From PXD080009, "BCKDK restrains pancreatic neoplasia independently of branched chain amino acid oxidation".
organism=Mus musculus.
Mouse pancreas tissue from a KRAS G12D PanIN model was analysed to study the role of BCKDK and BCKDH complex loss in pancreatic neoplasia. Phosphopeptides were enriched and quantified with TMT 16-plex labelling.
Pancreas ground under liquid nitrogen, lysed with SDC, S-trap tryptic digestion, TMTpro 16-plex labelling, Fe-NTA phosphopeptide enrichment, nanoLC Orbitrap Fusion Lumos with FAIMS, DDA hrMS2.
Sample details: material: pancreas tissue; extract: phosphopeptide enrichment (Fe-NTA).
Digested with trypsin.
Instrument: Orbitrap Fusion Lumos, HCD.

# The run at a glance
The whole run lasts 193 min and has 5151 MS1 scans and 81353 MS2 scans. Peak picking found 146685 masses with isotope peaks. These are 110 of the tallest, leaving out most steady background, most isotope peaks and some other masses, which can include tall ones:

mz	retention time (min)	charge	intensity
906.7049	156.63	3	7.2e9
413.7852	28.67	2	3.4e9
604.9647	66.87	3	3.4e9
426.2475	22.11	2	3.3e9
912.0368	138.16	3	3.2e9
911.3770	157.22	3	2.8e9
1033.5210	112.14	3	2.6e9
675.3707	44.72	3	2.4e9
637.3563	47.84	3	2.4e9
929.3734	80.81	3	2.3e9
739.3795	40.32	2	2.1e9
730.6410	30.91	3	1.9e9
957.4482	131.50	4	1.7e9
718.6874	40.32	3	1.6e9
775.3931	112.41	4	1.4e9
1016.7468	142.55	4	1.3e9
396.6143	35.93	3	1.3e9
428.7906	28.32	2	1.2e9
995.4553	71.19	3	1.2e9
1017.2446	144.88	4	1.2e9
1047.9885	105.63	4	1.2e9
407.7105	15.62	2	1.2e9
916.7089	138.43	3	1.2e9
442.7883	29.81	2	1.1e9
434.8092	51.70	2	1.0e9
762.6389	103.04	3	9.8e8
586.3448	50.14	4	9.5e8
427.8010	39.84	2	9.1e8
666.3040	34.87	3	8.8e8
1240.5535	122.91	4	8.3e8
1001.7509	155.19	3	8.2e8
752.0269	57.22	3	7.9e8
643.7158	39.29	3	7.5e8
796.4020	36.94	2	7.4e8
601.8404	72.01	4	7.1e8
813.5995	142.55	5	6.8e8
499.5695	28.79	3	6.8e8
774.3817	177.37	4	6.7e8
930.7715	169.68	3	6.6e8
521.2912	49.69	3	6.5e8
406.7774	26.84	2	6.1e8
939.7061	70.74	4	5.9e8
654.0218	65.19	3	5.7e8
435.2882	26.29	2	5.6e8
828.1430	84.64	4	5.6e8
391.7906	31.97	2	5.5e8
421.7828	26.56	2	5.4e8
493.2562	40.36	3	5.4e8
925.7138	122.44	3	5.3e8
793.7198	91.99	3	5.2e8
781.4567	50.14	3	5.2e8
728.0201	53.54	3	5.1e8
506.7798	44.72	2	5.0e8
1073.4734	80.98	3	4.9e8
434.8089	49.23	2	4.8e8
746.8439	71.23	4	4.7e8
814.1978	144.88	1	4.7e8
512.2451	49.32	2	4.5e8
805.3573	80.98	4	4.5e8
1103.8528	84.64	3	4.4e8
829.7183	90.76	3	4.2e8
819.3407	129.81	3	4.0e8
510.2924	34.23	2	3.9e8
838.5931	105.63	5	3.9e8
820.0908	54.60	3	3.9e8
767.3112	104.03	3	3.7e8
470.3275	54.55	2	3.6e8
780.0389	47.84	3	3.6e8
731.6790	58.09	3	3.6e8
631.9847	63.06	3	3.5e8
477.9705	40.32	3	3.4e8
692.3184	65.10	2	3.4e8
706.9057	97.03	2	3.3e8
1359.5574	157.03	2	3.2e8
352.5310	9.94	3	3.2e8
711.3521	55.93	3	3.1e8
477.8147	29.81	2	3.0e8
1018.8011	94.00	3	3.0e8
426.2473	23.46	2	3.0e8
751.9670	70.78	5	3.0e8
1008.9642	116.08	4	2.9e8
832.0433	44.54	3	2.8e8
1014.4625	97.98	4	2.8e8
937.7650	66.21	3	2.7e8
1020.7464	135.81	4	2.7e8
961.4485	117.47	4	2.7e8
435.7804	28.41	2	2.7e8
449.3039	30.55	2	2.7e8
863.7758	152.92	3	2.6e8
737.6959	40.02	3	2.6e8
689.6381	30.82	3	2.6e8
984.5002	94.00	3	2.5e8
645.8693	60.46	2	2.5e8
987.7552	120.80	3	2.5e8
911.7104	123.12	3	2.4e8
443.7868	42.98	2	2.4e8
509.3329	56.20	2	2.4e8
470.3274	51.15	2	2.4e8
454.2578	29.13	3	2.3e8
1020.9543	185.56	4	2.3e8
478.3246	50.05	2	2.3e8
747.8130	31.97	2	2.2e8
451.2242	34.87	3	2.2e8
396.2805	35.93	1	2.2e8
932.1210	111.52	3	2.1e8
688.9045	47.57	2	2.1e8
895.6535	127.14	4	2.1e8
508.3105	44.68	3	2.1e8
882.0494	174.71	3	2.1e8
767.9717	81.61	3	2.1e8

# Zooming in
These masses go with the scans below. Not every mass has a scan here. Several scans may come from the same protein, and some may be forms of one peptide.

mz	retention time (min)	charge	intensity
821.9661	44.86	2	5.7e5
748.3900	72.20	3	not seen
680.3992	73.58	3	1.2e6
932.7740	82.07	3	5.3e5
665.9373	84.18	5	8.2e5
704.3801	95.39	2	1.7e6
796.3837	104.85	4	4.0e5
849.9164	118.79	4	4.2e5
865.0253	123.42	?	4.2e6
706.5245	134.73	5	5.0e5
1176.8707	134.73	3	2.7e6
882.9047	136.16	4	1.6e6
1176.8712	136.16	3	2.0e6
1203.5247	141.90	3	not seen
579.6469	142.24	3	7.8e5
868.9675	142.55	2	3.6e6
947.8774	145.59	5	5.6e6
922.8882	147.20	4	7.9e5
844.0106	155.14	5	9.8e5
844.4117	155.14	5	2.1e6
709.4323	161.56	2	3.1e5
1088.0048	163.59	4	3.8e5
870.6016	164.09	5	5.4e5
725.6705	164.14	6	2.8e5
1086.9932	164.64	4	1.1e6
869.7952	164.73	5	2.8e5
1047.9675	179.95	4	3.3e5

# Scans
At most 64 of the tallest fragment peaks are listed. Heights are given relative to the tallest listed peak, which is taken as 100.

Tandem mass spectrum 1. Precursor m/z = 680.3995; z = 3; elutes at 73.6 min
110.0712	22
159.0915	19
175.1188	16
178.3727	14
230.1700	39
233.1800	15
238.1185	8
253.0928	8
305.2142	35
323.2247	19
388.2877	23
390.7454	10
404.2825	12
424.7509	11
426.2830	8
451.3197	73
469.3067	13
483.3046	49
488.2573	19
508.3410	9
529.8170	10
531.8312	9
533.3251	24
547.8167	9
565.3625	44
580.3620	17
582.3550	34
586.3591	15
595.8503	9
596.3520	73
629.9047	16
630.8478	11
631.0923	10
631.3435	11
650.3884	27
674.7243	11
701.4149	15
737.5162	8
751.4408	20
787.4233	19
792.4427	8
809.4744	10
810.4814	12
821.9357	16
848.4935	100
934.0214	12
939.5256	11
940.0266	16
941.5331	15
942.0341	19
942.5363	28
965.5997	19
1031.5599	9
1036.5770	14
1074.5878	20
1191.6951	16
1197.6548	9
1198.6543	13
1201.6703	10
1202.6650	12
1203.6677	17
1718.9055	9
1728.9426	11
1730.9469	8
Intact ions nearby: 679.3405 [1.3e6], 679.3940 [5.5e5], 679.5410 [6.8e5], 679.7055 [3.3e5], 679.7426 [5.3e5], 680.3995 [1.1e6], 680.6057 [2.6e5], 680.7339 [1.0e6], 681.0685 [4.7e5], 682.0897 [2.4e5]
Peak labels: immonium W (159.0915); tag ion (305.2142); y4++ (424.7509); b2++ (426.2830); y1 (451.3197); b3++ (483.3046); b4++ (531.8312); y2 (565.3625); b5++ (596.3520); p-NH3+++ (674.7243); b1 (737.5162); y3 (751.4408); y4 (848.4935); b3 (965.5997); y6 (1074.5878); b5 (1191.6951)
Putative IDs:
1. (+304.21)-K(+304.21)NNPEPWNK(+304.21): 99%

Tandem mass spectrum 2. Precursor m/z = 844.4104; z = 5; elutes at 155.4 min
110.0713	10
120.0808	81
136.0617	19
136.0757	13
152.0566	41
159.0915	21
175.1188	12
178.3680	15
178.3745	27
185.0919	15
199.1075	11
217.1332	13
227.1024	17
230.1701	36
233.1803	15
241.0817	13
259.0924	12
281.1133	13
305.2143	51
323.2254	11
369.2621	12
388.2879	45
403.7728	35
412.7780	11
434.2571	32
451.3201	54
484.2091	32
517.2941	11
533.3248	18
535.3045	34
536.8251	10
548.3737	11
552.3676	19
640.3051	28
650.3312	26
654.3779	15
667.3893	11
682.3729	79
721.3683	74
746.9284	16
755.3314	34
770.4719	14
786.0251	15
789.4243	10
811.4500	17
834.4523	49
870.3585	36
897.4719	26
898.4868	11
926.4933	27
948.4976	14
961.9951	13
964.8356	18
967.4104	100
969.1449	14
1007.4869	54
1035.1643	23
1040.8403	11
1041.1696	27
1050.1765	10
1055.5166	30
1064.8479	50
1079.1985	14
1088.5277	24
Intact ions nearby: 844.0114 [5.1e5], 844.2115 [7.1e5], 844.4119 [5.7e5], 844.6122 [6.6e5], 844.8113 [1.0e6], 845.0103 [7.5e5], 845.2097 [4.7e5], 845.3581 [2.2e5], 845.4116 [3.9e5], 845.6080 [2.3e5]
Peak labels: immonium H (110.0713); immonium F (120.0808); immonium Y (136.0757); y1 (175.1188); tag ion (305.2143); b1 (434.2571); y8++ (484.2091); b2-H2O (517.2941); b2 (535.3045); y5 (640.3051); a3 (654.3779); b3 (682.3729); y6 (755.3314); y7 (870.3585); b5 (926.4933); y8 (967.4104)
Putative IDs:
1. (+304.21)-ETFPFPT(+79.97)TLDIDK(+304.21)LHESEEAFIPDDSSQYR as its M+2 isotope: 30%
2. (+304.21)-ETFPFPTT(+79.97)LDIDK(+304.21)LHESEEAFIPDDSSQYR as its M+2 isotope: 30%
3. (+304.21)-ETFPFPTTLDIDK(+304.21)LHES(+79.97)EEAFIPDDSSQYR as its M+2 isotope: 30%
The fragments leave the site open.

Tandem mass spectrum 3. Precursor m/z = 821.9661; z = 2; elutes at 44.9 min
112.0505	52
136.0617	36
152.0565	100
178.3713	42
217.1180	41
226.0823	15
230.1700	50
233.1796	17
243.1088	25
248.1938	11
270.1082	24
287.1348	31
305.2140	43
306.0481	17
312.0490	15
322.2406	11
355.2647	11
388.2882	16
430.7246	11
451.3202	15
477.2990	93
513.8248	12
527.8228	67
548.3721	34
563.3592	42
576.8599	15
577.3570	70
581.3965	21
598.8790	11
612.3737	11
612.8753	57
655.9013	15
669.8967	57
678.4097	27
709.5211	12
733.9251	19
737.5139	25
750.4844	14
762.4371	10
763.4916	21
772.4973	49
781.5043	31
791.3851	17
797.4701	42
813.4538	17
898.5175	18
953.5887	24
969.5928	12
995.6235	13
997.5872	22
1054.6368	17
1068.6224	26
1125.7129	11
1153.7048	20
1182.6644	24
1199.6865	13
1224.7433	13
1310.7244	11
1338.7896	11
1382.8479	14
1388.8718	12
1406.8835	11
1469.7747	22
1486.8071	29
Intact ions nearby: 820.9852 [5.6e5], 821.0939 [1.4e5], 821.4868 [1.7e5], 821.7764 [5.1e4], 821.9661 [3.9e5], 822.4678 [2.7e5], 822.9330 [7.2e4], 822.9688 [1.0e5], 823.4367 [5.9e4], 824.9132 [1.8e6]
Peak labels: none
Putative IDs: none found

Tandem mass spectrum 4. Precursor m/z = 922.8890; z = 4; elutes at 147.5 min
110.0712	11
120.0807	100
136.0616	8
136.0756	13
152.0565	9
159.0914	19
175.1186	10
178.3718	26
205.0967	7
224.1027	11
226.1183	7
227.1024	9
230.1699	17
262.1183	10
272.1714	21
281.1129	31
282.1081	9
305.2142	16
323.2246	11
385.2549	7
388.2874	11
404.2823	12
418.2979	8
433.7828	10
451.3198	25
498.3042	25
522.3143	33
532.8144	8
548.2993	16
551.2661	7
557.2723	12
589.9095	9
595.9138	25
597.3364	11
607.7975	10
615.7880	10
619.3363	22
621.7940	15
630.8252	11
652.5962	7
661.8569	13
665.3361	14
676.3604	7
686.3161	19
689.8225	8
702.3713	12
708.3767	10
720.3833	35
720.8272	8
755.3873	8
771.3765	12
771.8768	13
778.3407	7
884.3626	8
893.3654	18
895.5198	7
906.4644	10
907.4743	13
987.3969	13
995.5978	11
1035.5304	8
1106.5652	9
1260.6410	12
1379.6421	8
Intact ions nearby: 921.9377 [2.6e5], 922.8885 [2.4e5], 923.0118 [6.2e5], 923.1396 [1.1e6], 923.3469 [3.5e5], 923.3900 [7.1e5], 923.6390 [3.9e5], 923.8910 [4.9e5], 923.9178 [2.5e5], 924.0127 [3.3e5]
Peak labels: immonium H (110.0712); immonium F (120.0807); immonium W (159.0914); y1 (175.1186); internal PGA (226.1183); y2 (272.1714); tag ion (305.2142); y3 (385.2549); y4 (522.3143); b3 (548.2993); b4 (619.3363); y12++ (630.8252); y13-H3PO4++ (665.3361); b5-H2O (702.3713); y6 (708.3767); b5 (720.3833); y15-H3PO4++ (771.3765); y15-H3PO4++ 13C (771.8768); b6 (906.4644); y8 (907.4743); y9 (1035.5304); y10 (1106.5652); y12 (1260.6410)
Putative IDs:
1. (+304.21)-GGEATWS(+79.97)GSEFEIS(+79.97)FPDS(+79.97)PGAQAQADHLPR: 35%
2. (+304.21)-GGEATWS(+79.97)GS(+79.97)EFEISFPDS(+79.97)PGAQAQADHLPR: 35%
3. (+304.21)-GGEATWSGS(+79.97)EFEIS(+79.97)FPDS(+79.97)PGAQAQADHLPR: 25%
The fragments leave the site open.

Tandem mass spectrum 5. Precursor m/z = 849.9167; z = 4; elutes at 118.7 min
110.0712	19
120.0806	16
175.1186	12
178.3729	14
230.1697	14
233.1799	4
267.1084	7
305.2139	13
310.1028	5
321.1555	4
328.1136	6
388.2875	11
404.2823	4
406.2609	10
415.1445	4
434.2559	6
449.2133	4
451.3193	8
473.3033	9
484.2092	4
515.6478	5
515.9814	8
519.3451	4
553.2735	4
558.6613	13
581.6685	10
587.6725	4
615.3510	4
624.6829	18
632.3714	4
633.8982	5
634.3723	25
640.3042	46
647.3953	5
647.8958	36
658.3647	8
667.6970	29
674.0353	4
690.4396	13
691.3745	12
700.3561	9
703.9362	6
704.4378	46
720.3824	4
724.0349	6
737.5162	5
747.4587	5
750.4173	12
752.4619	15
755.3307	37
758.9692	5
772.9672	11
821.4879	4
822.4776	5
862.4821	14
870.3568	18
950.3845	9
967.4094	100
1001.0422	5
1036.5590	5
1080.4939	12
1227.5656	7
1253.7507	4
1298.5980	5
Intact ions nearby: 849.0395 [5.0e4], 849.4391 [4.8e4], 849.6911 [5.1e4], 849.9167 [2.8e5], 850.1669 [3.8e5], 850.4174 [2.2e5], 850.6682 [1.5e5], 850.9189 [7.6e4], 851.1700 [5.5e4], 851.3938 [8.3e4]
Peak labels: immonium H (110.0712); immonium F (120.0806); y1 (175.1186); internal HE (267.1084); tag ion (305.2139); y2-NH3 (321.1555); internal PDD (328.1136); b1 (406.2609); internal PDDS (415.1445); y3-NH3 (449.2133); y8++ (484.2092); b8+++ (515.6478); b8+++ 13C (515.9814); b2 (519.3451); y4 (553.2735); b9+++ (558.6613); b3 (634.3723); y5 (640.3042); b6++ (647.8958); b12+++ (700.3561); b7++ (704.4378); b13+++ (724.0349); b4 (747.4587); y6 (755.3307); b8++ (772.9672); b5 (862.4821); y7 (870.3568); y8-NH3 (950.3845); y8 (967.4094); b12-H3PO4++ (1001.0422); b13-H3PO4++ (1036.5590); y9 (1080.4939); y10 (1227.5656); y11 (1298.5980)
Putative IDs:
1. (+304.21)-TLDIDK(+304.21)LHES(+79.97)EEAFIPDDSSQYR: 99%

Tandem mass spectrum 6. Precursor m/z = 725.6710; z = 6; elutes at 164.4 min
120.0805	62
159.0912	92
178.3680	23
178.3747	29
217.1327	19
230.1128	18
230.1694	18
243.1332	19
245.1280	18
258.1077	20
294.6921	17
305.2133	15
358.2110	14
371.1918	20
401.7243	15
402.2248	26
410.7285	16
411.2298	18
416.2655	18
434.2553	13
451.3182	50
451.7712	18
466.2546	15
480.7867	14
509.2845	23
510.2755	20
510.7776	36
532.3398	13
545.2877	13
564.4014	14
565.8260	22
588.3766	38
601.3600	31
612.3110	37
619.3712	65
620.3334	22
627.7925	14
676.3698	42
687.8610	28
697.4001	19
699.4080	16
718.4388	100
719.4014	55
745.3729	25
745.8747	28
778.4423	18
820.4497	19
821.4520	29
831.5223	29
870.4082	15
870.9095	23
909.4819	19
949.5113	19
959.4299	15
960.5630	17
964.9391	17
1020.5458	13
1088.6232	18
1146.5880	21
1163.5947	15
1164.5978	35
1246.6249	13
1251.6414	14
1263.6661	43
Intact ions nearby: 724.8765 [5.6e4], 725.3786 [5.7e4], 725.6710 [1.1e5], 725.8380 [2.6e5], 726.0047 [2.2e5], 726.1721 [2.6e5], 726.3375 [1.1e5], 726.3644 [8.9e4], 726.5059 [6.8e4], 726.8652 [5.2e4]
Peak labels: immonium F (120.0805); y2++ (294.6921); tag ion (305.2133); internal IPF (358.2110); internal LEQ (371.1918); y1 (451.3182); y5++ (451.7712); y6++ (509.2845); b3 (532.3398); y7++ (565.8260); y2 (588.3766); b4-H2O (601.3600); b4 (619.3712); y9++ (687.8610); y3-NH3 (699.4080); b5 (718.4388); y10++ (745.3729); y10++ 13C (745.8747); b6 (831.5223); y14-H3PO4++ (959.4299); b7 (960.5630); b8 (1088.6232)
Putative IDs:
1. (+304.21)-LGGSVLEQIPFLQNC(+57.02)EDEDS(+79.97)DEDDELDSVQHK(+304.21): 90%

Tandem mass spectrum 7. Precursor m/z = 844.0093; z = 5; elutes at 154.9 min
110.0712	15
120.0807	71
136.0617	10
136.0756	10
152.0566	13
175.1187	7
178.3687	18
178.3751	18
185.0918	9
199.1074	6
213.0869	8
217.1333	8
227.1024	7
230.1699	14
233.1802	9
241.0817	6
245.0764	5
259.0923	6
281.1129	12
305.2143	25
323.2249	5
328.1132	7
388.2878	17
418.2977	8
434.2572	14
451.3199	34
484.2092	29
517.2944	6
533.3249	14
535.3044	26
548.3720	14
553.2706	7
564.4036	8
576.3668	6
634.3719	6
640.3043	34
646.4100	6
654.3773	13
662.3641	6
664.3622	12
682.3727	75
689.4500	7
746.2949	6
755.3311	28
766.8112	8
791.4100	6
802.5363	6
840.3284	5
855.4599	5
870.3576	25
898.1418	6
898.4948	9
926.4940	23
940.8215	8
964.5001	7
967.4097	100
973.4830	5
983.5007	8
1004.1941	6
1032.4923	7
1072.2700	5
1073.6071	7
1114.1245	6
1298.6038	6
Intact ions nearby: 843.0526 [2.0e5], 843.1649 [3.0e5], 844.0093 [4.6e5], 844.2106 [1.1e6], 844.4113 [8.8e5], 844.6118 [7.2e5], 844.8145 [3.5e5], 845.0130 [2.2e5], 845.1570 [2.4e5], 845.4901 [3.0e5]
Compared with scan 5, this peptide measures about 819.37 Da heavier. Shared peaks include scan 5's y1, y4, y5, y6, y7, y8, y8++ and y11. Moved by the same mass, divided by the ion's charge: scan 5's b7++ to 1114.1245 (b14++ here), b12+++ to 973.4830 (b19+++ here).
Peak labels: immonium H (110.0712); immonium F (120.0807); immonium Y (136.0756); y1 (175.1187); internal PD-CO (185.0918); internal PT (199.1074); internal PD (213.0869); internal EE-H2O (241.0817); internal EE (259.0923); tag ion (305.2143); internal PDD (328.1132); b1 (434.2572); y8++ (484.2092); b2-H2O (517.2944); b2 (535.3044); y4 (553.2706); y5 (640.3043); a3 (654.3773); b3-H2O (664.3622); b3 (682.3727); y6 (755.3311); y7 (870.3576); a5 (898.4948); b5 (926.4940); y8 (967.4097); b19+++ (973.4830); b14++ (1114.1245); y11 (1298.6038)
Putative IDs:
1. (+304.21)-ETFPFPTTLDIDK(+304.21)LHES(+79.97)EEAFIPDDSSQYR: 60%
2. (+304.21)-ETFPFPT(+79.97)TLDIDK(+304.21)LHESEEAFIPDDSSQYR: 15%
3. (+304.21)-ETFPFPTT(+79.97)LDIDK(+304.21)LHESEEAFIPDDSSQYR: 15%
The fragments leave the site open.

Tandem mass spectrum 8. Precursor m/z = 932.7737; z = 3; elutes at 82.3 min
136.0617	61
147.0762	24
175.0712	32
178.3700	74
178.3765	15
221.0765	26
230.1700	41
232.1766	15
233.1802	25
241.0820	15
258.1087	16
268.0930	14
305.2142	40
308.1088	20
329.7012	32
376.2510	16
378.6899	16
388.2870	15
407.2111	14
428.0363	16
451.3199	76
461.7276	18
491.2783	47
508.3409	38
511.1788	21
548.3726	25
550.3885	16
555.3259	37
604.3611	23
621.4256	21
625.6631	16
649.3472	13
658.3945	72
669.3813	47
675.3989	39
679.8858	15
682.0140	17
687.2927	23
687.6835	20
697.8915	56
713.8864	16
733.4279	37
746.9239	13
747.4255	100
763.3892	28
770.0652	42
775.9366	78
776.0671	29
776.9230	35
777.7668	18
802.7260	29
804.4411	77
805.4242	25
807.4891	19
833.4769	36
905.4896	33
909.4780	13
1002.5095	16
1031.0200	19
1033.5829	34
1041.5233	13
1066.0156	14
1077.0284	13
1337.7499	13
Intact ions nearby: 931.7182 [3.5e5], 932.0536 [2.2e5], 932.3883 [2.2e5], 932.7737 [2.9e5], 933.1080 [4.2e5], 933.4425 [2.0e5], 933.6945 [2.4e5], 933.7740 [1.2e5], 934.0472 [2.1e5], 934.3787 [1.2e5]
Peak labels: y2 (221.0765); tag ion (305.2142); y3 (308.1088); b4++ (555.3259); b6++ (669.3813); b7++ (697.8915); b8++ (747.4255); b9++ (775.9366); b6 (1337.7499)
Putative IDs:
1. (+304.21)-QK(+304.21)EDVEGVGTS(+79.97)DGEGAAGLSSD: 55%
2. (+304.21)-QK(+304.21)EDVEGVGT(+79.97)SDGEGAAGLSSD: 30%
The fragments leave the site open.

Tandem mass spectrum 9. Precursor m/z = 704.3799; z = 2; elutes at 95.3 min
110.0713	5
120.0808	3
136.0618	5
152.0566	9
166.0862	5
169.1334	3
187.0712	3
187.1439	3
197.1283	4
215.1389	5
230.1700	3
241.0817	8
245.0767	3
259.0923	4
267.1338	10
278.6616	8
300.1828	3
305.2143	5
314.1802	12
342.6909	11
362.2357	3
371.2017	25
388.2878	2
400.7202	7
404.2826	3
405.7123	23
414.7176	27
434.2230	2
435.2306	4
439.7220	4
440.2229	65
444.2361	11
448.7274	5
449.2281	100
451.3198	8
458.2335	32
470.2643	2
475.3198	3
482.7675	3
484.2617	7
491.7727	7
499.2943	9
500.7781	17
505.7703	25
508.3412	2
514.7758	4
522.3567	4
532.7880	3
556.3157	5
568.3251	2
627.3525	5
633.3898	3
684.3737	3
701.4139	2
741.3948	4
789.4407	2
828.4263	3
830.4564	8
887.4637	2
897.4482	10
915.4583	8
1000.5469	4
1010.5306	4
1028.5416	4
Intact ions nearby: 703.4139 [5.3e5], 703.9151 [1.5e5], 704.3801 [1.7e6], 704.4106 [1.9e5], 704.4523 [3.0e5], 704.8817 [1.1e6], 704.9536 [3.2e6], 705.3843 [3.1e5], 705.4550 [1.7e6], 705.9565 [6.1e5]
Peak labels: none
Putative IDs: no reliable match

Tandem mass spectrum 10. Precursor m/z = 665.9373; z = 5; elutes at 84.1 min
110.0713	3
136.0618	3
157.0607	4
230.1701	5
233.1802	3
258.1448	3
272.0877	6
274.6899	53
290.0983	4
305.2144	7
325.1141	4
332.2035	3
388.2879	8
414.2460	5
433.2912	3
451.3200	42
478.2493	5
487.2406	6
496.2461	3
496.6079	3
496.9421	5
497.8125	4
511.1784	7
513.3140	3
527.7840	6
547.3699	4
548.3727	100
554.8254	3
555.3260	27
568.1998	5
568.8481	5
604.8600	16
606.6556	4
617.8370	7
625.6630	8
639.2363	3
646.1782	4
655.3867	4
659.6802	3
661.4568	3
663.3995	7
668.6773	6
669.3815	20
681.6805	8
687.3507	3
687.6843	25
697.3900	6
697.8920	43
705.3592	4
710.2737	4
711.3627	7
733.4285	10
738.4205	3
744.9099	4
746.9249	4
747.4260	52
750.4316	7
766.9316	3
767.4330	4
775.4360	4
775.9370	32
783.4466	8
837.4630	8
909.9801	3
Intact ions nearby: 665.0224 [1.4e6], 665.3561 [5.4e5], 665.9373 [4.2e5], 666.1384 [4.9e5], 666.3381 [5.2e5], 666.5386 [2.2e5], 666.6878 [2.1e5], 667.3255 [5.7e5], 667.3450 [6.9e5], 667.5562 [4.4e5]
Peak labels: internal VGT (258.1448); internal SSD-H2O (272.0877); y2++ (274.6899); internal SSD (290.0983); tag ion (305.2144); y3++ (332.2035); b2++ (433.2912); y1 (451.3200); b3++ (497.8125); y2 (548.3727); b4++ (555.3260); b5++ (604.8600); y3 (663.3995); b6++ (669.3815); b7++ (697.8920); b8-H2O++ (738.4205); b8++ (747.4260); y4 (750.4316); b9-H2O++ (766.9316); b9-H2O++ 13C (767.4330); b9++ (775.9370); y5 (837.4630)
Putative IDs:
1. (+304.21)-QK(+304.21)EDVEGVGTS(+79.97)DGEGAAGLSSDPK(+304.21): 65%
2. (+304.21)-QK(+304.21)EDVEGVGT(+79.97)SDGEGAAGLSSDPK(+304.21): 30%
The fragments leave the site open.

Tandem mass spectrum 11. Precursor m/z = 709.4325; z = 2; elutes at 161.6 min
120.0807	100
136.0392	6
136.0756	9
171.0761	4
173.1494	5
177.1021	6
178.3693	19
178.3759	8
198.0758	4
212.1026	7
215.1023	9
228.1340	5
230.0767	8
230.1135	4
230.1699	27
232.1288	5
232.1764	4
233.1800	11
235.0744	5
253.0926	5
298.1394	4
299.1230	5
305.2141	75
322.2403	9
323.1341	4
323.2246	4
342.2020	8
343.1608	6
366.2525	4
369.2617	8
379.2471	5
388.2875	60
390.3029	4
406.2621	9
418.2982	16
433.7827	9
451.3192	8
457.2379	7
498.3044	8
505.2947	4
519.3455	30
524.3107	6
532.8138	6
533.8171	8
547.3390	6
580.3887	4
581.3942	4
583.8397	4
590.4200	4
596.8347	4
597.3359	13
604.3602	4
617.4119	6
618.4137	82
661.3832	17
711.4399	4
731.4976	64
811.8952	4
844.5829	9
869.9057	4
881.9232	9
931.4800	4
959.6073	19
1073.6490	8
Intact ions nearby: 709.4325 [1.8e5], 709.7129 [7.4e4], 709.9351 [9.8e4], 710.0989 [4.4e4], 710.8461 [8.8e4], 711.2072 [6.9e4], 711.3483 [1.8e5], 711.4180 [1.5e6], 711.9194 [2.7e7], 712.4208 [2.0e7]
Peak labels: y2-NH3 (215.1023); y2 (232.1288); tag ion (305.2141); internal LLD (342.2020); internal LDN (343.1608); b1 (406.2621); b2 (519.3455); a3 (590.4200); b3 (618.4137); b4 (731.4976); b5 (844.5829); b6 (959.6073); b7 (1073.6490)
Putative IDs:
1. (+304.21)-TLVLLDNLNV: 99%

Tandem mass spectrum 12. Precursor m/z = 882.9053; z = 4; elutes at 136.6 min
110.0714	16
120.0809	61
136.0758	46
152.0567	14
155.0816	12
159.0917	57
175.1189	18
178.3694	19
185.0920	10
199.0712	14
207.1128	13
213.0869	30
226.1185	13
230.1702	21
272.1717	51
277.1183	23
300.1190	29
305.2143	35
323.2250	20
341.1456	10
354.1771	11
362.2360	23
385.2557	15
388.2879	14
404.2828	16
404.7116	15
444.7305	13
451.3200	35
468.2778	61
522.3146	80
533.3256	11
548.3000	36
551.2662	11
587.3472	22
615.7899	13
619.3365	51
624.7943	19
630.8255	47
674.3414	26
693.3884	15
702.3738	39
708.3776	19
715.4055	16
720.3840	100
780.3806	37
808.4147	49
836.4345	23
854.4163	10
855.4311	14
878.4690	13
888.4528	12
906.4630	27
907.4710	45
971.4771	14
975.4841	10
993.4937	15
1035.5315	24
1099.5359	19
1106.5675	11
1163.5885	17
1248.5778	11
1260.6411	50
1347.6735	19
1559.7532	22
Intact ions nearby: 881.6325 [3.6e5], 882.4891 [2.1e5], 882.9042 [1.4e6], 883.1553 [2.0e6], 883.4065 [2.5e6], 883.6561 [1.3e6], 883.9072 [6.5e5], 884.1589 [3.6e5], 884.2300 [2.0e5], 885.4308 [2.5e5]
Peak labels: immonium H (110.0714); immonium F (120.0809); internal PG (155.0816); immonium W (159.0917); y1 (175.1189); internal SP (185.0920); internal PD (213.0869); internal PGA (226.1185); y2 (272.1717); internal EF (277.1183); internal PDS (300.1190); tag ion (305.2143); internal PGAQ (354.1771); b1 (362.2360); y3 (385.2557); y4 (522.3146); b3 (548.3000); b4 (619.3365); y12++ (630.8255); y13++ (674.3414); b5-H2O (702.3738); y6 (708.3776); b5 (720.3840); y15++ (780.3806); y7 (836.4345); a6 (878.4690); b6-H2O (888.4528); b6 (906.4630); y8 (907.4710); b7-H2O (975.4841); b7 (993.4937); y9 (1035.5315); y10 (1106.5675); y11 (1163.5885); b10-H3PO4 (1248.5778); y12 (1260.6411); y13 (1347.6735); y15 (1559.7532)
Putative IDs:
1. (+304.21)-GGEATWSGS(+79.97)EFEISFPDSPGAQAQADHLPR: 90%
2. (+304.21)-GGEATWSGSEFEIS(+79.97)FPDSPGAQAQADHLPR: 5%
The fragments leave the site open.

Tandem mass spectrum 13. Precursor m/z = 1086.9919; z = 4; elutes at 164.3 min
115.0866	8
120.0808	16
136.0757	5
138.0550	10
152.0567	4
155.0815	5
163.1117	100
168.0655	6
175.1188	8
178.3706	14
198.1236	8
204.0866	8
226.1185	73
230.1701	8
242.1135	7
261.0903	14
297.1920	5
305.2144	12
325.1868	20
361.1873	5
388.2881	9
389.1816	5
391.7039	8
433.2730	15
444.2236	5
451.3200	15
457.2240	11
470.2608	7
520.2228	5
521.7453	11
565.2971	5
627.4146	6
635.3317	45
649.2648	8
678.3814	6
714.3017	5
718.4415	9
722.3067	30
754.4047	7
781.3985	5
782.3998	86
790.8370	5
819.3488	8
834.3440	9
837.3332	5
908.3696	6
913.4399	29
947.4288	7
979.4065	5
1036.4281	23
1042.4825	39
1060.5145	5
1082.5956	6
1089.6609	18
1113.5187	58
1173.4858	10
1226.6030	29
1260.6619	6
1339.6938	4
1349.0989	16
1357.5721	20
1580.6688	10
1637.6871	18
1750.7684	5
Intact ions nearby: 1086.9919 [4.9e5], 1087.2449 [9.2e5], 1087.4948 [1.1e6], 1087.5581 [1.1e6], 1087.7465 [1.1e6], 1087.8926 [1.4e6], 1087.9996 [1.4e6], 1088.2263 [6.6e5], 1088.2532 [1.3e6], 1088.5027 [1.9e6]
Peak labels: immonium F (120.0808); internal PG (155.0815); y1 (175.1188); internal PQ-CO (198.1236); internal PQ (226.1185); internal PGS (242.1135); internal ME (261.0903); tag ion (305.2144); internal PQV (325.1868); internal PGSF (389.1816); b1 (433.2730); internal PGSFM (520.2228); b3 (635.3317); internal PGSFME (649.2648); y6 (722.3067); a4 (754.4047); b4 (782.3998); y16-H3PO4++ (790.8370); y17-H3PO4++ (819.3488); y7 (837.3332); y8 (908.3696); b5 (913.4399); y9 (979.4065); y10 (1036.4281); b6 (1042.4825); b7 (1113.5187); y11 (1173.4858); b8 (1226.6030); y27-H3PO4++ (1349.0989); y13 (1357.5721); y16-H3PO4 (1580.6688); y17-H3PO4 (1637.6871); y18-H3PO4 (1750.7684)
Putative IDs:
1. (+304.21)-QSDFMEALPQVPGSFMEGQLLGPGS(+79.97)PSHGAADC(+57.02)GGC(+57.02)LR: 98%

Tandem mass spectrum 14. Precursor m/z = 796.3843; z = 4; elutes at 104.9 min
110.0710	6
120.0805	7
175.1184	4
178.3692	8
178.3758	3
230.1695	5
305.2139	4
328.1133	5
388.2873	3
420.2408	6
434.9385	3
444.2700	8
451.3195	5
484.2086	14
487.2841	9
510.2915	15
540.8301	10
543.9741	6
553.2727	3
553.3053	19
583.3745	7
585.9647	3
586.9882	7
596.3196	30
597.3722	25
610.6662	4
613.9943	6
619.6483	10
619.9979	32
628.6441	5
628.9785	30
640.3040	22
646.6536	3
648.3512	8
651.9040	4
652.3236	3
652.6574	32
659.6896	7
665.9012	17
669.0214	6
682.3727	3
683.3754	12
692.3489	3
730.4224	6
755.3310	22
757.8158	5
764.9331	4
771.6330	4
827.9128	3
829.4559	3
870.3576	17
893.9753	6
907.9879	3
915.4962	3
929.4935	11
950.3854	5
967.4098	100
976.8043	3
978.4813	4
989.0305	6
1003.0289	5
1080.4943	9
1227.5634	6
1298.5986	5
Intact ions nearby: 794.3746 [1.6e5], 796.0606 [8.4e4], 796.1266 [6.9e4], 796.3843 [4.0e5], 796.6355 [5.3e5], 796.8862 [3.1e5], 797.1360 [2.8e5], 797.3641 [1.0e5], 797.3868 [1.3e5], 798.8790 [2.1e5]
Compared with scan 5, the neutral mass is about 214.13 Da lighter. The peaks in common include that scan's y5, y6, y7, y8, y8++, y9, y10 and y11. Shifted by that mass, divided by the ion's charge: that scan's b3 to 420.2408 (b1 here), b5 to 648.3512 (b3 here), b6++ to 540.8301 (b4++ here), b7++ to 597.3722 (b5++ here), b8++ to 665.9012 (b6++ here).
Peak labels: immonium H (110.0710); immonium F (120.0805); y1 (175.1184); tag ion (305.2139); internal PDD (328.1133); b1 (420.2408); b6+++ (444.2700); y8++ (484.2086); b7+++ (487.2841); b4++ (540.8301); y4 (553.2727); b9+++ (585.9647); b5++ (597.3722); b10+++ (628.9785); y5 (640.3040); b3 (648.3512); b11+++ (652.6574); b6++ (665.9012); b7++ (730.4224); y6 (755.3310); b8-H3PO4++ (764.9331); b9-H3PO4++ (829.4559); y7 (870.3576); b10-H3PO4++ (893.9753); b11-H3PO4++ (929.4935); y8-NH3 (950.3854); y8 (967.4098); b11++ (978.4813); b12-H3PO4++ (1003.0289); y9 (1080.4943); y10 (1227.5634); y11 (1298.5986)
Putative IDs:
1. (+304.21)-DIDK(+304.21)LHES(+79.97)EEAFIPDDSSQYR: 99%

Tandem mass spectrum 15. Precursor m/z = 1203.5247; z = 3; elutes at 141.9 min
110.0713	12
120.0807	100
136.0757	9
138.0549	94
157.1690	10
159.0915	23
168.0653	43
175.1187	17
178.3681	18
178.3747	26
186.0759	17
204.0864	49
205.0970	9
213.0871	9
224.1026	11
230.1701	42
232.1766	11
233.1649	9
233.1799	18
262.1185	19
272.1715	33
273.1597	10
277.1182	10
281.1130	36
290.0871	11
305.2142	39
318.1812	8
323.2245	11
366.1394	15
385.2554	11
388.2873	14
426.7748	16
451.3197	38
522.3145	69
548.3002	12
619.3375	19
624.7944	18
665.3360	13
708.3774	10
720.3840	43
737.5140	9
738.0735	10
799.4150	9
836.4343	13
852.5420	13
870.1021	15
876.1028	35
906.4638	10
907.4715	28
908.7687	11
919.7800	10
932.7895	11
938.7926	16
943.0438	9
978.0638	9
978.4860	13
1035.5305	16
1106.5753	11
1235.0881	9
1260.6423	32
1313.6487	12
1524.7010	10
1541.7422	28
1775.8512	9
Relative to scan 12, this peptide measures about 79.96 Da heavier. Recurring here: scan 12's y3, y4, y6, y7, y8, y9, y10 and y12.
Peak labels: immonium H (110.0713); immonium F (120.0807); immonium W (159.0915); y1 (175.1187); y2 (272.1715); tag ion (305.2142); y3 (385.2554); y4 (522.3145); b3 (548.3002); b4 (619.3375); y13-H3PO4++ (665.3360); y6 (708.3774); b5 (720.3840); y7 (836.4343); b6 (906.4638); y8 (907.4715); y9 (1035.5305); y10 (1106.5753); y12 (1260.6423); b12-H3PO4 (1524.7010); y15-H3PO4 (1541.7422); y17-H3PO4 (1775.8512)
Putative IDs:
1. (+304.21)-GGEATWS(+79.97)GSEFEISFPDS(+79.97)PGAQAQADHLPR: 75%
2. (+304.21)-GGEATWSGS(+79.97)EFEISFPDS(+79.97)PGAQAQADHLPR: 20%
The fragments leave the site open.

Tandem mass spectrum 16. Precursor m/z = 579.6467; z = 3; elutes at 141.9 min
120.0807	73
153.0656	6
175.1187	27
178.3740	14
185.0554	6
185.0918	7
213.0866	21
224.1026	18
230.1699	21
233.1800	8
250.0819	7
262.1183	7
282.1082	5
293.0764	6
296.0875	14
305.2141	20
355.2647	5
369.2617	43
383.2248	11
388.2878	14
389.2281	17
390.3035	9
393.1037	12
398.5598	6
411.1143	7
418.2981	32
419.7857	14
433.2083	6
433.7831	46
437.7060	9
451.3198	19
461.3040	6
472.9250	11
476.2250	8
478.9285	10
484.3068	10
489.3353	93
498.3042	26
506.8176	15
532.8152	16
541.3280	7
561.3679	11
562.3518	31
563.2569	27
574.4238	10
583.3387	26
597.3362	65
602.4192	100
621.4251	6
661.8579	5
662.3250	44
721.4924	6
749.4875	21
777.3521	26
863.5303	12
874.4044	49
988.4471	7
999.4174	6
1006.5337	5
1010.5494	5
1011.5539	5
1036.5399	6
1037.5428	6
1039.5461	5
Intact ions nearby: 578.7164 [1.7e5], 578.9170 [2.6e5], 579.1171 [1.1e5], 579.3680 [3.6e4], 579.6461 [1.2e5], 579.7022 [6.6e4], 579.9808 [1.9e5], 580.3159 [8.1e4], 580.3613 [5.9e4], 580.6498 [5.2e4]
Peak labels: immonium F (120.0807); y1 (175.1187); internal PD-CO (185.0918); internal PD (213.0866); internal FN (262.1183); tag ion (305.2141); a1 (390.3035); b1 (418.2981); y7++ (437.7060); y3 (476.2250); b2 (489.3353); y4 (563.2569); a3 (574.4238); b3 (602.4192); y5 (662.3250); a4 (721.4924); b4 (749.4875); y6 (777.3521); b5 (863.5303); y7 (874.4044); y8 (988.4471)
Putative IDs:
1. (+304.21)-LALFNPDVSWDR: 99%

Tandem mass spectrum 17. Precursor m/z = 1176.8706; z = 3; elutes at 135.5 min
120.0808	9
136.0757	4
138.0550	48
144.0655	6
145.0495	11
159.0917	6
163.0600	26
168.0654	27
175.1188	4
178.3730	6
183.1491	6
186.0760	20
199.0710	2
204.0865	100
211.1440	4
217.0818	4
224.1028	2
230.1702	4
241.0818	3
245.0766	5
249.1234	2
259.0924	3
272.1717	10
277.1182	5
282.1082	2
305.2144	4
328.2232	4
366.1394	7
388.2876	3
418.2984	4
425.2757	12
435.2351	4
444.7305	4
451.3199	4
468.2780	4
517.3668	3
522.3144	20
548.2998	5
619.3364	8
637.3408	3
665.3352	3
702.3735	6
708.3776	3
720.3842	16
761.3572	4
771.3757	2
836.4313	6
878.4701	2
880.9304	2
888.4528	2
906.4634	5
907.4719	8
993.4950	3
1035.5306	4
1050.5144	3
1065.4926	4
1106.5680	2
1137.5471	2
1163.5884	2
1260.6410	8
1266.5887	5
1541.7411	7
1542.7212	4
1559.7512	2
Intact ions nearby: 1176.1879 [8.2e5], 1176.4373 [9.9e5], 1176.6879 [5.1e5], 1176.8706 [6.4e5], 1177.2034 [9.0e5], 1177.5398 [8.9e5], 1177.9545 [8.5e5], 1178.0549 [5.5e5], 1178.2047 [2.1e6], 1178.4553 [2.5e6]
Same neutral mass as scan 12, in a different charge state. A modification may sit on another residue here, which would move the fragments between the two sites. Shared peaks include that scan's y4, y6, y7, y8, y9, y10, y11 and y12.
Peak labels: immonium F (120.0808); immonium W (159.0917); y1 (175.1188); y2 (272.1717); tag ion (305.2144); y4 (522.3144); b3 (548.2998); b4 (619.3364); y5 (637.3408); y13-H3PO4++ (665.3352); b5-H2O (702.3735); y6 (708.3776); b5 (720.3842); y15-H3PO4++ (771.3757); y7 (836.4313); a6 (878.4701); b6-H2O (888.4528); b6 (906.4634); y8 (907.4719); b7 (993.4950); y9 (1035.5306); b8 (1050.5144); y10 (1106.5680); b9 (1137.5471); y11 (1163.5884); y12 (1260.6410); b10 (1266.5887); y15-H3PO4 (1541.7411)
Putative IDs:
1. (+304.21)-GGEATWSGSEFEISFPDS(+79.97)PGAQAQADHLPR: 98%

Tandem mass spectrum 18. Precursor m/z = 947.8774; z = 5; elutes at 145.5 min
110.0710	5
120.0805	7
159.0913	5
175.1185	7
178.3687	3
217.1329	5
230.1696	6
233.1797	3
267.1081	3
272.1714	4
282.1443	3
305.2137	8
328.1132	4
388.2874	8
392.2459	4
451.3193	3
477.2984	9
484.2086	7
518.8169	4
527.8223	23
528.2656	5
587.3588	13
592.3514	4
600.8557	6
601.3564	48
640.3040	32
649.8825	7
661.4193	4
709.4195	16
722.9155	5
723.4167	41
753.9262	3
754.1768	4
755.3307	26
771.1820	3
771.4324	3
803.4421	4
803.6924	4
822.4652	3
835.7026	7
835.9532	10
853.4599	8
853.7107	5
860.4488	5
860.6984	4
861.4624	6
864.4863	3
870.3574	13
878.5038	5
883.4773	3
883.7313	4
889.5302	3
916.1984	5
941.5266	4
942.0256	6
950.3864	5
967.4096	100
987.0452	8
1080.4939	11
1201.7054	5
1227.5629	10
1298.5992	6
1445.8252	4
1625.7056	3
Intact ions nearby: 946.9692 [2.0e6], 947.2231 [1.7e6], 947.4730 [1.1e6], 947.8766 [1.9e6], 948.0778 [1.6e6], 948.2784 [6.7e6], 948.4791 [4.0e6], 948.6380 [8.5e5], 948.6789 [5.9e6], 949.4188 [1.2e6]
Compared with scan 5, this peptide measures about 1338.71 Da heavier. Recurring here: that scan's y5, y6, y7, y8, y8++, y9, y10 and y11.
Peak labels: immonium H (110.0710); immonium F (120.0805); y1 (175.1185); internal HE (267.1081); tag ion (305.2137); internal PDD (328.1132); b1 (392.2459); b3++ (477.2984); y8++ (484.2086); b4-H2O++ (518.8169); b4++ (527.8223); internal PTTLD (528.2656); b5-H2O++ (592.3514); b5++ (601.3564); y5 (640.3040); b6++ (649.8825); internal IDK(+304.21) (661.4193); b7++ (723.4167); y6 (755.3307); b9++ (822.4652); y7 (870.3574); b15+++ (878.5038); b16+++ (916.1984); y8-NH3 (950.3864); y8 (967.4096); b12++ (987.0452); y9 (1080.4939); b5 (1201.7054); y10 (1227.5629); y11 (1298.5992); b7 (1445.8252); y14-H3PO4 (1625.7056)
Putative IDs:
1. (+304.21)-SK(+304.21)ETFPFPTTLDIDK(+304.21)LHES(+79.97)EEAFIPDDSSQYR: 98%

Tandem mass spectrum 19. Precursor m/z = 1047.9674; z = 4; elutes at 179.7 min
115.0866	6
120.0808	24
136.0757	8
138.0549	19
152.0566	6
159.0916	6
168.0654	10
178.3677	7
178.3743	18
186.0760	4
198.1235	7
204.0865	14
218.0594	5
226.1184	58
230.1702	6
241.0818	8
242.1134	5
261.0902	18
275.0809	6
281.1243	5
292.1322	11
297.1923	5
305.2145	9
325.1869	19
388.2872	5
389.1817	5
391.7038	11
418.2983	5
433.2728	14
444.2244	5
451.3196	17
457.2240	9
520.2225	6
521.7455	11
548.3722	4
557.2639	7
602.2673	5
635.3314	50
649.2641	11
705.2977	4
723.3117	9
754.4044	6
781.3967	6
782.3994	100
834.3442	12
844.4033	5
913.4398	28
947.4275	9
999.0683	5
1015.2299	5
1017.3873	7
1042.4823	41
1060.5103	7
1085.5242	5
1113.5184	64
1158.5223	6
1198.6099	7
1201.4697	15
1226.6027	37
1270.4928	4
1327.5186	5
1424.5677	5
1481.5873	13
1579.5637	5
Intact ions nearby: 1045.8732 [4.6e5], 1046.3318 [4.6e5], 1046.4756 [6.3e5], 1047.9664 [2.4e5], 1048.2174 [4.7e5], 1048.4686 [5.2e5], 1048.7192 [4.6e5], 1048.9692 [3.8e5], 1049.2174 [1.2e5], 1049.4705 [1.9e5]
Relative to scan 13, the neutral mass is about 156.10 Da lighter. The peaks in common include scan 13's b1, b3, b4, b5, b6, b7 and b8. Moved by the same mass: that scan's y11 to 1017.3873 (y10 here), y13 to 1201.4697 (y12 here).
Peak labels: immonium F (120.0808); internal PQ-CO (198.1235); internal C(+57.02)G (218.0594); internal PQ (226.1184); internal PGS (242.1134); internal ME (261.0902); internal C(+57.02)GG (275.0809); y2 (292.1322); tag ion (305.2145); internal PQV (325.1869); internal PGSF (389.1817); b1 (433.2728); internal PGSFM (520.2225); b3 (635.3314); internal PGSFME (649.2641); a4 (754.4044); b4 (782.3994); b5 (913.4398); y10 (1017.3873); b6 (1042.4823); a7 (1085.5242); b7 (1113.5184); a8 (1198.6099); y12 (1201.4697); b8 (1226.6027); y13-H3PO4 (1270.4928); y14-H3PO4 (1327.5186); y15-H3PO4 (1424.5677); y16-H3PO4 (1481.5873); y16 (1579.5637)
Putative IDs:
1. (+304.21)-QSDFMEALPQVPGSFMEGQLLGPGS(+79.97)PSHGAADC(+57.02)GGC(+57.02)L: 90%

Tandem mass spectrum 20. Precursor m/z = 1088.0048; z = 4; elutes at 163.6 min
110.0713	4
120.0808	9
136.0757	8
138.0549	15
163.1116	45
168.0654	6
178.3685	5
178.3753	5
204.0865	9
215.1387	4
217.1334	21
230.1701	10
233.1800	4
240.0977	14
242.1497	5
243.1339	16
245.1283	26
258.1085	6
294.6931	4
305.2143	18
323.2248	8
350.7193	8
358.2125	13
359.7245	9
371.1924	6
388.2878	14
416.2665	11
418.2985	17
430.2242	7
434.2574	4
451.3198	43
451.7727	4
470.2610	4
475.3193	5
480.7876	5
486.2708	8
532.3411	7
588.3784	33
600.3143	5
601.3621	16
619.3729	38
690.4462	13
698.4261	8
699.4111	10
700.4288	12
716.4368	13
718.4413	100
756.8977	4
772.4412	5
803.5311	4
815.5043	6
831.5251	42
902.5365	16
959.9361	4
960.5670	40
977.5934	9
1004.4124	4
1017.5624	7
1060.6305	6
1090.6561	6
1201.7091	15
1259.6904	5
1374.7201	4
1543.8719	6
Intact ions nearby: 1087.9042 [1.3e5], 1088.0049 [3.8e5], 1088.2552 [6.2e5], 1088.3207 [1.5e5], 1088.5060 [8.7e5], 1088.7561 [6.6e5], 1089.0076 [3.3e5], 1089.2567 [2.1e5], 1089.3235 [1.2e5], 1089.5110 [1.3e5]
The same neutral mass as scan 6, at another charge. The peaks in common include scan 6's b4, b5, b6, b7, y1, y2, y2++ and y5++.
Peak labels: immonium H (110.0713); immonium F (120.0808); internal LE-CO (215.1387); internal PF-CO (217.1334); internal EQ-H2O (240.0977); internal QI (242.1497); internal LE (243.1339); internal PF (245.1283); internal EQ (258.1085); y2++ (294.6931); tag ion (305.2143); internal IPF (358.2125); internal LEQ (371.1924); b1 (418.2985); y1 (451.3198); y5++ (451.7727); internal VLEQ (470.2610); b2 (475.3193); internal QIPF (486.2708); b3 (532.3411); y2 (588.3784); internal PFLQN (600.3143); b4-H2O (601.3621); b4 (619.3729); a5 (690.4462); y3-H2O (698.4261); y3-NH3 (699.4111); b5-H2O (700.4288); y3 (716.4368); b5 (718.4413); a6 (803.5311); y4 (815.5043); b6 (831.5251); y5 (902.5365); b7 (960.5670); y6 (1017.5624); b9 (1201.7091); y8 (1259.6904); y9 (1374.7201)
Putative IDs:
1. (+304.21)-LGGSVLEQIPFLQNC(+57.02)EDEDS(+79.97)DEDDELDSVQHK(+304.21): 99%

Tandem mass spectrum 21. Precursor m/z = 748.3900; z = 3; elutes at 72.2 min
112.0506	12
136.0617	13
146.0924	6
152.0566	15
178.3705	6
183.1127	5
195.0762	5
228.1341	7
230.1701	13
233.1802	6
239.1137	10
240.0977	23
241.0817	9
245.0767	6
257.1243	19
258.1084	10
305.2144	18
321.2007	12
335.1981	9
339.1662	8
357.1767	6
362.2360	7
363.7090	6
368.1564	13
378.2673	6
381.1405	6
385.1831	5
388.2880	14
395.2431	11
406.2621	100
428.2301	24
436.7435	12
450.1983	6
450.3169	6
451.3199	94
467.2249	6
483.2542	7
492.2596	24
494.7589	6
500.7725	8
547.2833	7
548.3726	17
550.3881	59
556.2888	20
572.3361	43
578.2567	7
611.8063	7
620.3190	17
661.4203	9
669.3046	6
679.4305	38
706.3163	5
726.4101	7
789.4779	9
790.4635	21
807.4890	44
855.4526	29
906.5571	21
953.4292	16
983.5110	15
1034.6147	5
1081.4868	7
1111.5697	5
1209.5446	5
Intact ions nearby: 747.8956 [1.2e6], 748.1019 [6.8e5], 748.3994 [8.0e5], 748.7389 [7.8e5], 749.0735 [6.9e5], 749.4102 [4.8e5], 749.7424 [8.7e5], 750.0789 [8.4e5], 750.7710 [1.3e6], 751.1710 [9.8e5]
Peak labels: internal QV (228.1341); internal EQ-H2O (240.0977); internal QQ (257.1243); internal EQ (258.1084); tag ion (305.2144); internal VQE-H2O (339.1662); internal VQE (357.1767); a1 (378.2673); internal QQQ (385.1831); y4-H2O++ (395.2431); b1 (406.2621); y1 (451.3199); y2 (550.3881); b3-H3PO4 (572.3361); y3-H2O (661.4203); y3 (679.4305); b5-H3PO4 (726.4101); y4-H2O (789.4779); y4-NH3 (790.4635); y4 (807.4890); b6-H3PO4 (855.4526); y5 (906.5571); b6 (953.4292); b7-H3PO4 (983.5110); y6 (1034.6147); b7 (1081.4868); b8-H3PO4 (1111.5697); b8 (1209.5446)
Putative IDs:
1. (+304.21)-TPS(+79.97)PGEQQQVQEVK(+304.21): 98%

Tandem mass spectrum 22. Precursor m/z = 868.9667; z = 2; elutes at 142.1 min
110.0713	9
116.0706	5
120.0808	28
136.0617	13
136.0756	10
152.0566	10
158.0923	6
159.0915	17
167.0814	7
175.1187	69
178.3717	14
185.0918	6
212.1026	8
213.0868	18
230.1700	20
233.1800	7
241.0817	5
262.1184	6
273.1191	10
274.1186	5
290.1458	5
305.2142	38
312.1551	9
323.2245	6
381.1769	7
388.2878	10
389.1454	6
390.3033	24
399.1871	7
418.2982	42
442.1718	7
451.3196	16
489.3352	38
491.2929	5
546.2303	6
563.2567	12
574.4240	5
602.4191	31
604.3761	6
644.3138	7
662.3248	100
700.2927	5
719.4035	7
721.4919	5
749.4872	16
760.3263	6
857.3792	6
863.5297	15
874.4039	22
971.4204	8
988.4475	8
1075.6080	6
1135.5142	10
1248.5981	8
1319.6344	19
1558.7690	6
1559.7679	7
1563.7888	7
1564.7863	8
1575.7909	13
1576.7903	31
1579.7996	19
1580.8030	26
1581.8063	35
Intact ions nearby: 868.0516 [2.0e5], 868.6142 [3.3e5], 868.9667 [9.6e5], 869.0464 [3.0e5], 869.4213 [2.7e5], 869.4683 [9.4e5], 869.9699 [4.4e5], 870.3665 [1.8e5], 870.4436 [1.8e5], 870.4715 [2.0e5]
The same neutral mass as scan 16, at another charge and at about the same time. The peaks in common include scan 16's b3, b4, b5, y1, y4, y5, y7 and y8.
Peak labels: immonium F (120.0808); y1-NH3 (158.0923); immonium W (159.0915); y1 (175.1187); internal PD-CO (185.0918); internal NP (212.1026); internal PD (213.0868); internal FN (262.1184); y2-NH3 (273.1191); internal SW (274.1186); y2 (290.1458); tag ion (305.2142); internal PDV (312.1551); internal SWD (389.1454); a1 (390.3033); internal PDVS (399.1871); b1 (418.2982); b2 (489.3352); y4-NH3 (546.2303); y4 (563.2567); a3 (574.4240); b3 (602.4191); y5-H2O (644.3138); y5 (662.3248); internal PDVSWD (700.2927); a4 (721.4919); b4 (749.4872); y6-NH3 (760.3263); y7-NH3 (857.3792); b5 (863.5297); y7 (874.4039); y8-NH3 (971.4204); y8 (988.4475); b7 (1075.6080); y9 (1135.5142); y10 (1248.5981); y11 (1319.6344)
Putative IDs:
1. (+304.21)-LALFNPDVSWDR: 99%

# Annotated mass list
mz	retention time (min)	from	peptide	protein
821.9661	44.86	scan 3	unassigned	-
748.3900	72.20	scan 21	(+304.21)-TPS(+79.97)PGEQQQVQEVK(+304.21)	Small membrane A-kinase anchor protein (Q9CPS8)
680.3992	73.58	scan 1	(+304.21)-K(+304.21)NNPEPWNK(+304.21)	Ndufa4
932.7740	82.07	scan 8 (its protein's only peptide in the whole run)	(+304.21)-QK(+304.21)EDVEGVGTS(+79.97)DGEGAAGLSSD (site uncertain)	Cdc26 (rests on one peptide)
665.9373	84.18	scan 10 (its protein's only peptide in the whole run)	(+304.21)-QK(+304.21)EDVEGVGTS(+79.97)DGEGAAGLSSDPK(+304.21) (site uncertain)	Cdc26 (rests on one peptide)
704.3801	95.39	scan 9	unassigned	-
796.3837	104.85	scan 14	(+304.21)-DIDK(+304.21)LHES(+79.97)EEAFIPDDSSQYR	Small membrane A-kinase anchor protein (Q9CPS8)
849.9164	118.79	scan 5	(+304.21)-TLDIDK(+304.21)LHES(+79.97)EEAFIPDDSSQYR	Small membrane A-kinase anchor protein (Q9CPS8)
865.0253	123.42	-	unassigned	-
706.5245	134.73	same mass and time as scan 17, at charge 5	(+304.21)-GGEATWSGSEFEISFPDS(+79.97)PGAQAQADHLPR	Gorasp1
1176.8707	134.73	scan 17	(+304.21)-GGEATWSGSEFEISFPDS(+79.97)PGAQAQADHLPR	Gorasp1
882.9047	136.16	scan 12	(+304.21)-GGEATWSGS(+79.97)EFEISFPDSPGAQAQADHLPR (site uncertain)	Gorasp1
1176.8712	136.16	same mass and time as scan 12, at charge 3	(+304.21)-GGEATWSGS(+79.97)EFEISFPDSPGAQAQADHLPR (site uncertain)	Gorasp1
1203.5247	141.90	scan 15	(+304.21)-GGEATWS(+79.97)GSEFEISFPDS(+79.97)PGAQAQADHLPR (site uncertain)	Gorasp1
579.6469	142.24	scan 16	(+304.21)-LALFNPDVSWDR	Ndufa4
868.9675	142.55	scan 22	(+304.21)-LALFNPDVSWDR	Ndufa4
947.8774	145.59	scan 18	(+304.21)-SK(+304.21)ETFPFPTTLDIDK(+304.21)LHES(+79.97)EEAFIPDDSSQYR	Small membrane A-kinase anchor protein (Q9CPS8)
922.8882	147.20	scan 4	(+304.21)-GGEATWS(+79.97)GSEFEIS(+79.97)FPDS(+79.97)PGAQAQADHLPR (site uncertain)	Gorasp1
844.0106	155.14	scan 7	(+304.21)-ETFPFPTTLDIDK(+304.21)LHES(+79.97)EEAFIPDDSSQYR (site uncertain)	Small membrane A-kinase anchor protein (Q9CPS8)
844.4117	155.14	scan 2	(+304.21)-ETFPFPT(+79.97)TLDIDK(+304.21)LHESEEAFIPDDSSQYR as its M+2 isotope (site uncertain)	Small membrane A-kinase anchor protein (Q9CPS8)
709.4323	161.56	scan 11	(+304.21)-TLVLLDNLNV	Ddost
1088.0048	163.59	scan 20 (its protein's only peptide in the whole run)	(+304.21)-LGGSVLEQIPFLQNC(+57.02)EDEDS(+79.97)DEDDELDSVQHK(+304.21)	Strn4 (rests on one peptide)
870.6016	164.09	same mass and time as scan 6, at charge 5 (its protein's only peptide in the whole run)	(+304.21)-LGGSVLEQIPFLQNC(+57.02)EDEDS(+79.97)DEDDELDSVQHK(+304.21)	Strn4 (rests on one peptide)
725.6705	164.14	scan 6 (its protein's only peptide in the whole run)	(+304.21)-LGGSVLEQIPFLQNC(+57.02)EDEDS(+79.97)DEDDELDSVQHK(+304.21)	Strn4 (rests on one peptide)
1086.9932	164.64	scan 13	(+304.21)-QSDFMEALPQVPGSFMEGQLLGPGS(+79.97)PSHGAADC(+57.02)GGC(+57.02)LR	Gorasp1
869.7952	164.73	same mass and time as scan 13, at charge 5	(+304.21)-QSDFMEALPQVPGSFMEGQLLGPGS(+79.97)PSHGAADC(+57.02)GGC(+57.02)LR	Gorasp1
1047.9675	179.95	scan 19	(+304.21)-QSDFMEALPQVPGSFMEGQLLGPGS(+79.97)PSHGAADC(+57.02)GGC(+57.02)L	Gorasp1

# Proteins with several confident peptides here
- Scans 1, 16 and 22: 2 peptides of Cytochrome c oxidase subunit NDUFA4 (Ndufa4, Q62425). These scans cover residues 36-56 of its 82 residues.
- Scans 2, 5, 7, 14, 18 and 21: 5 peptides of Small membrane A-kinase anchor protein (Q9CPS8). These scans cover residues 6-51 of its 106 residues.
- Scans 4, 12, 13, 15, 17 and 19: 3 peptides of Golgi reassembly-stacking protein 1 (Gorasp1, Q91X51). These scans cover residues 253-290 and 359-388 of its 446 residues.
- Scans 8 and 10: 2 peptides of Anaphase-promoting complex subunit CDC26 (Cdc26, Q99JP4). These scans cover residues 32-55 of its 85 residues.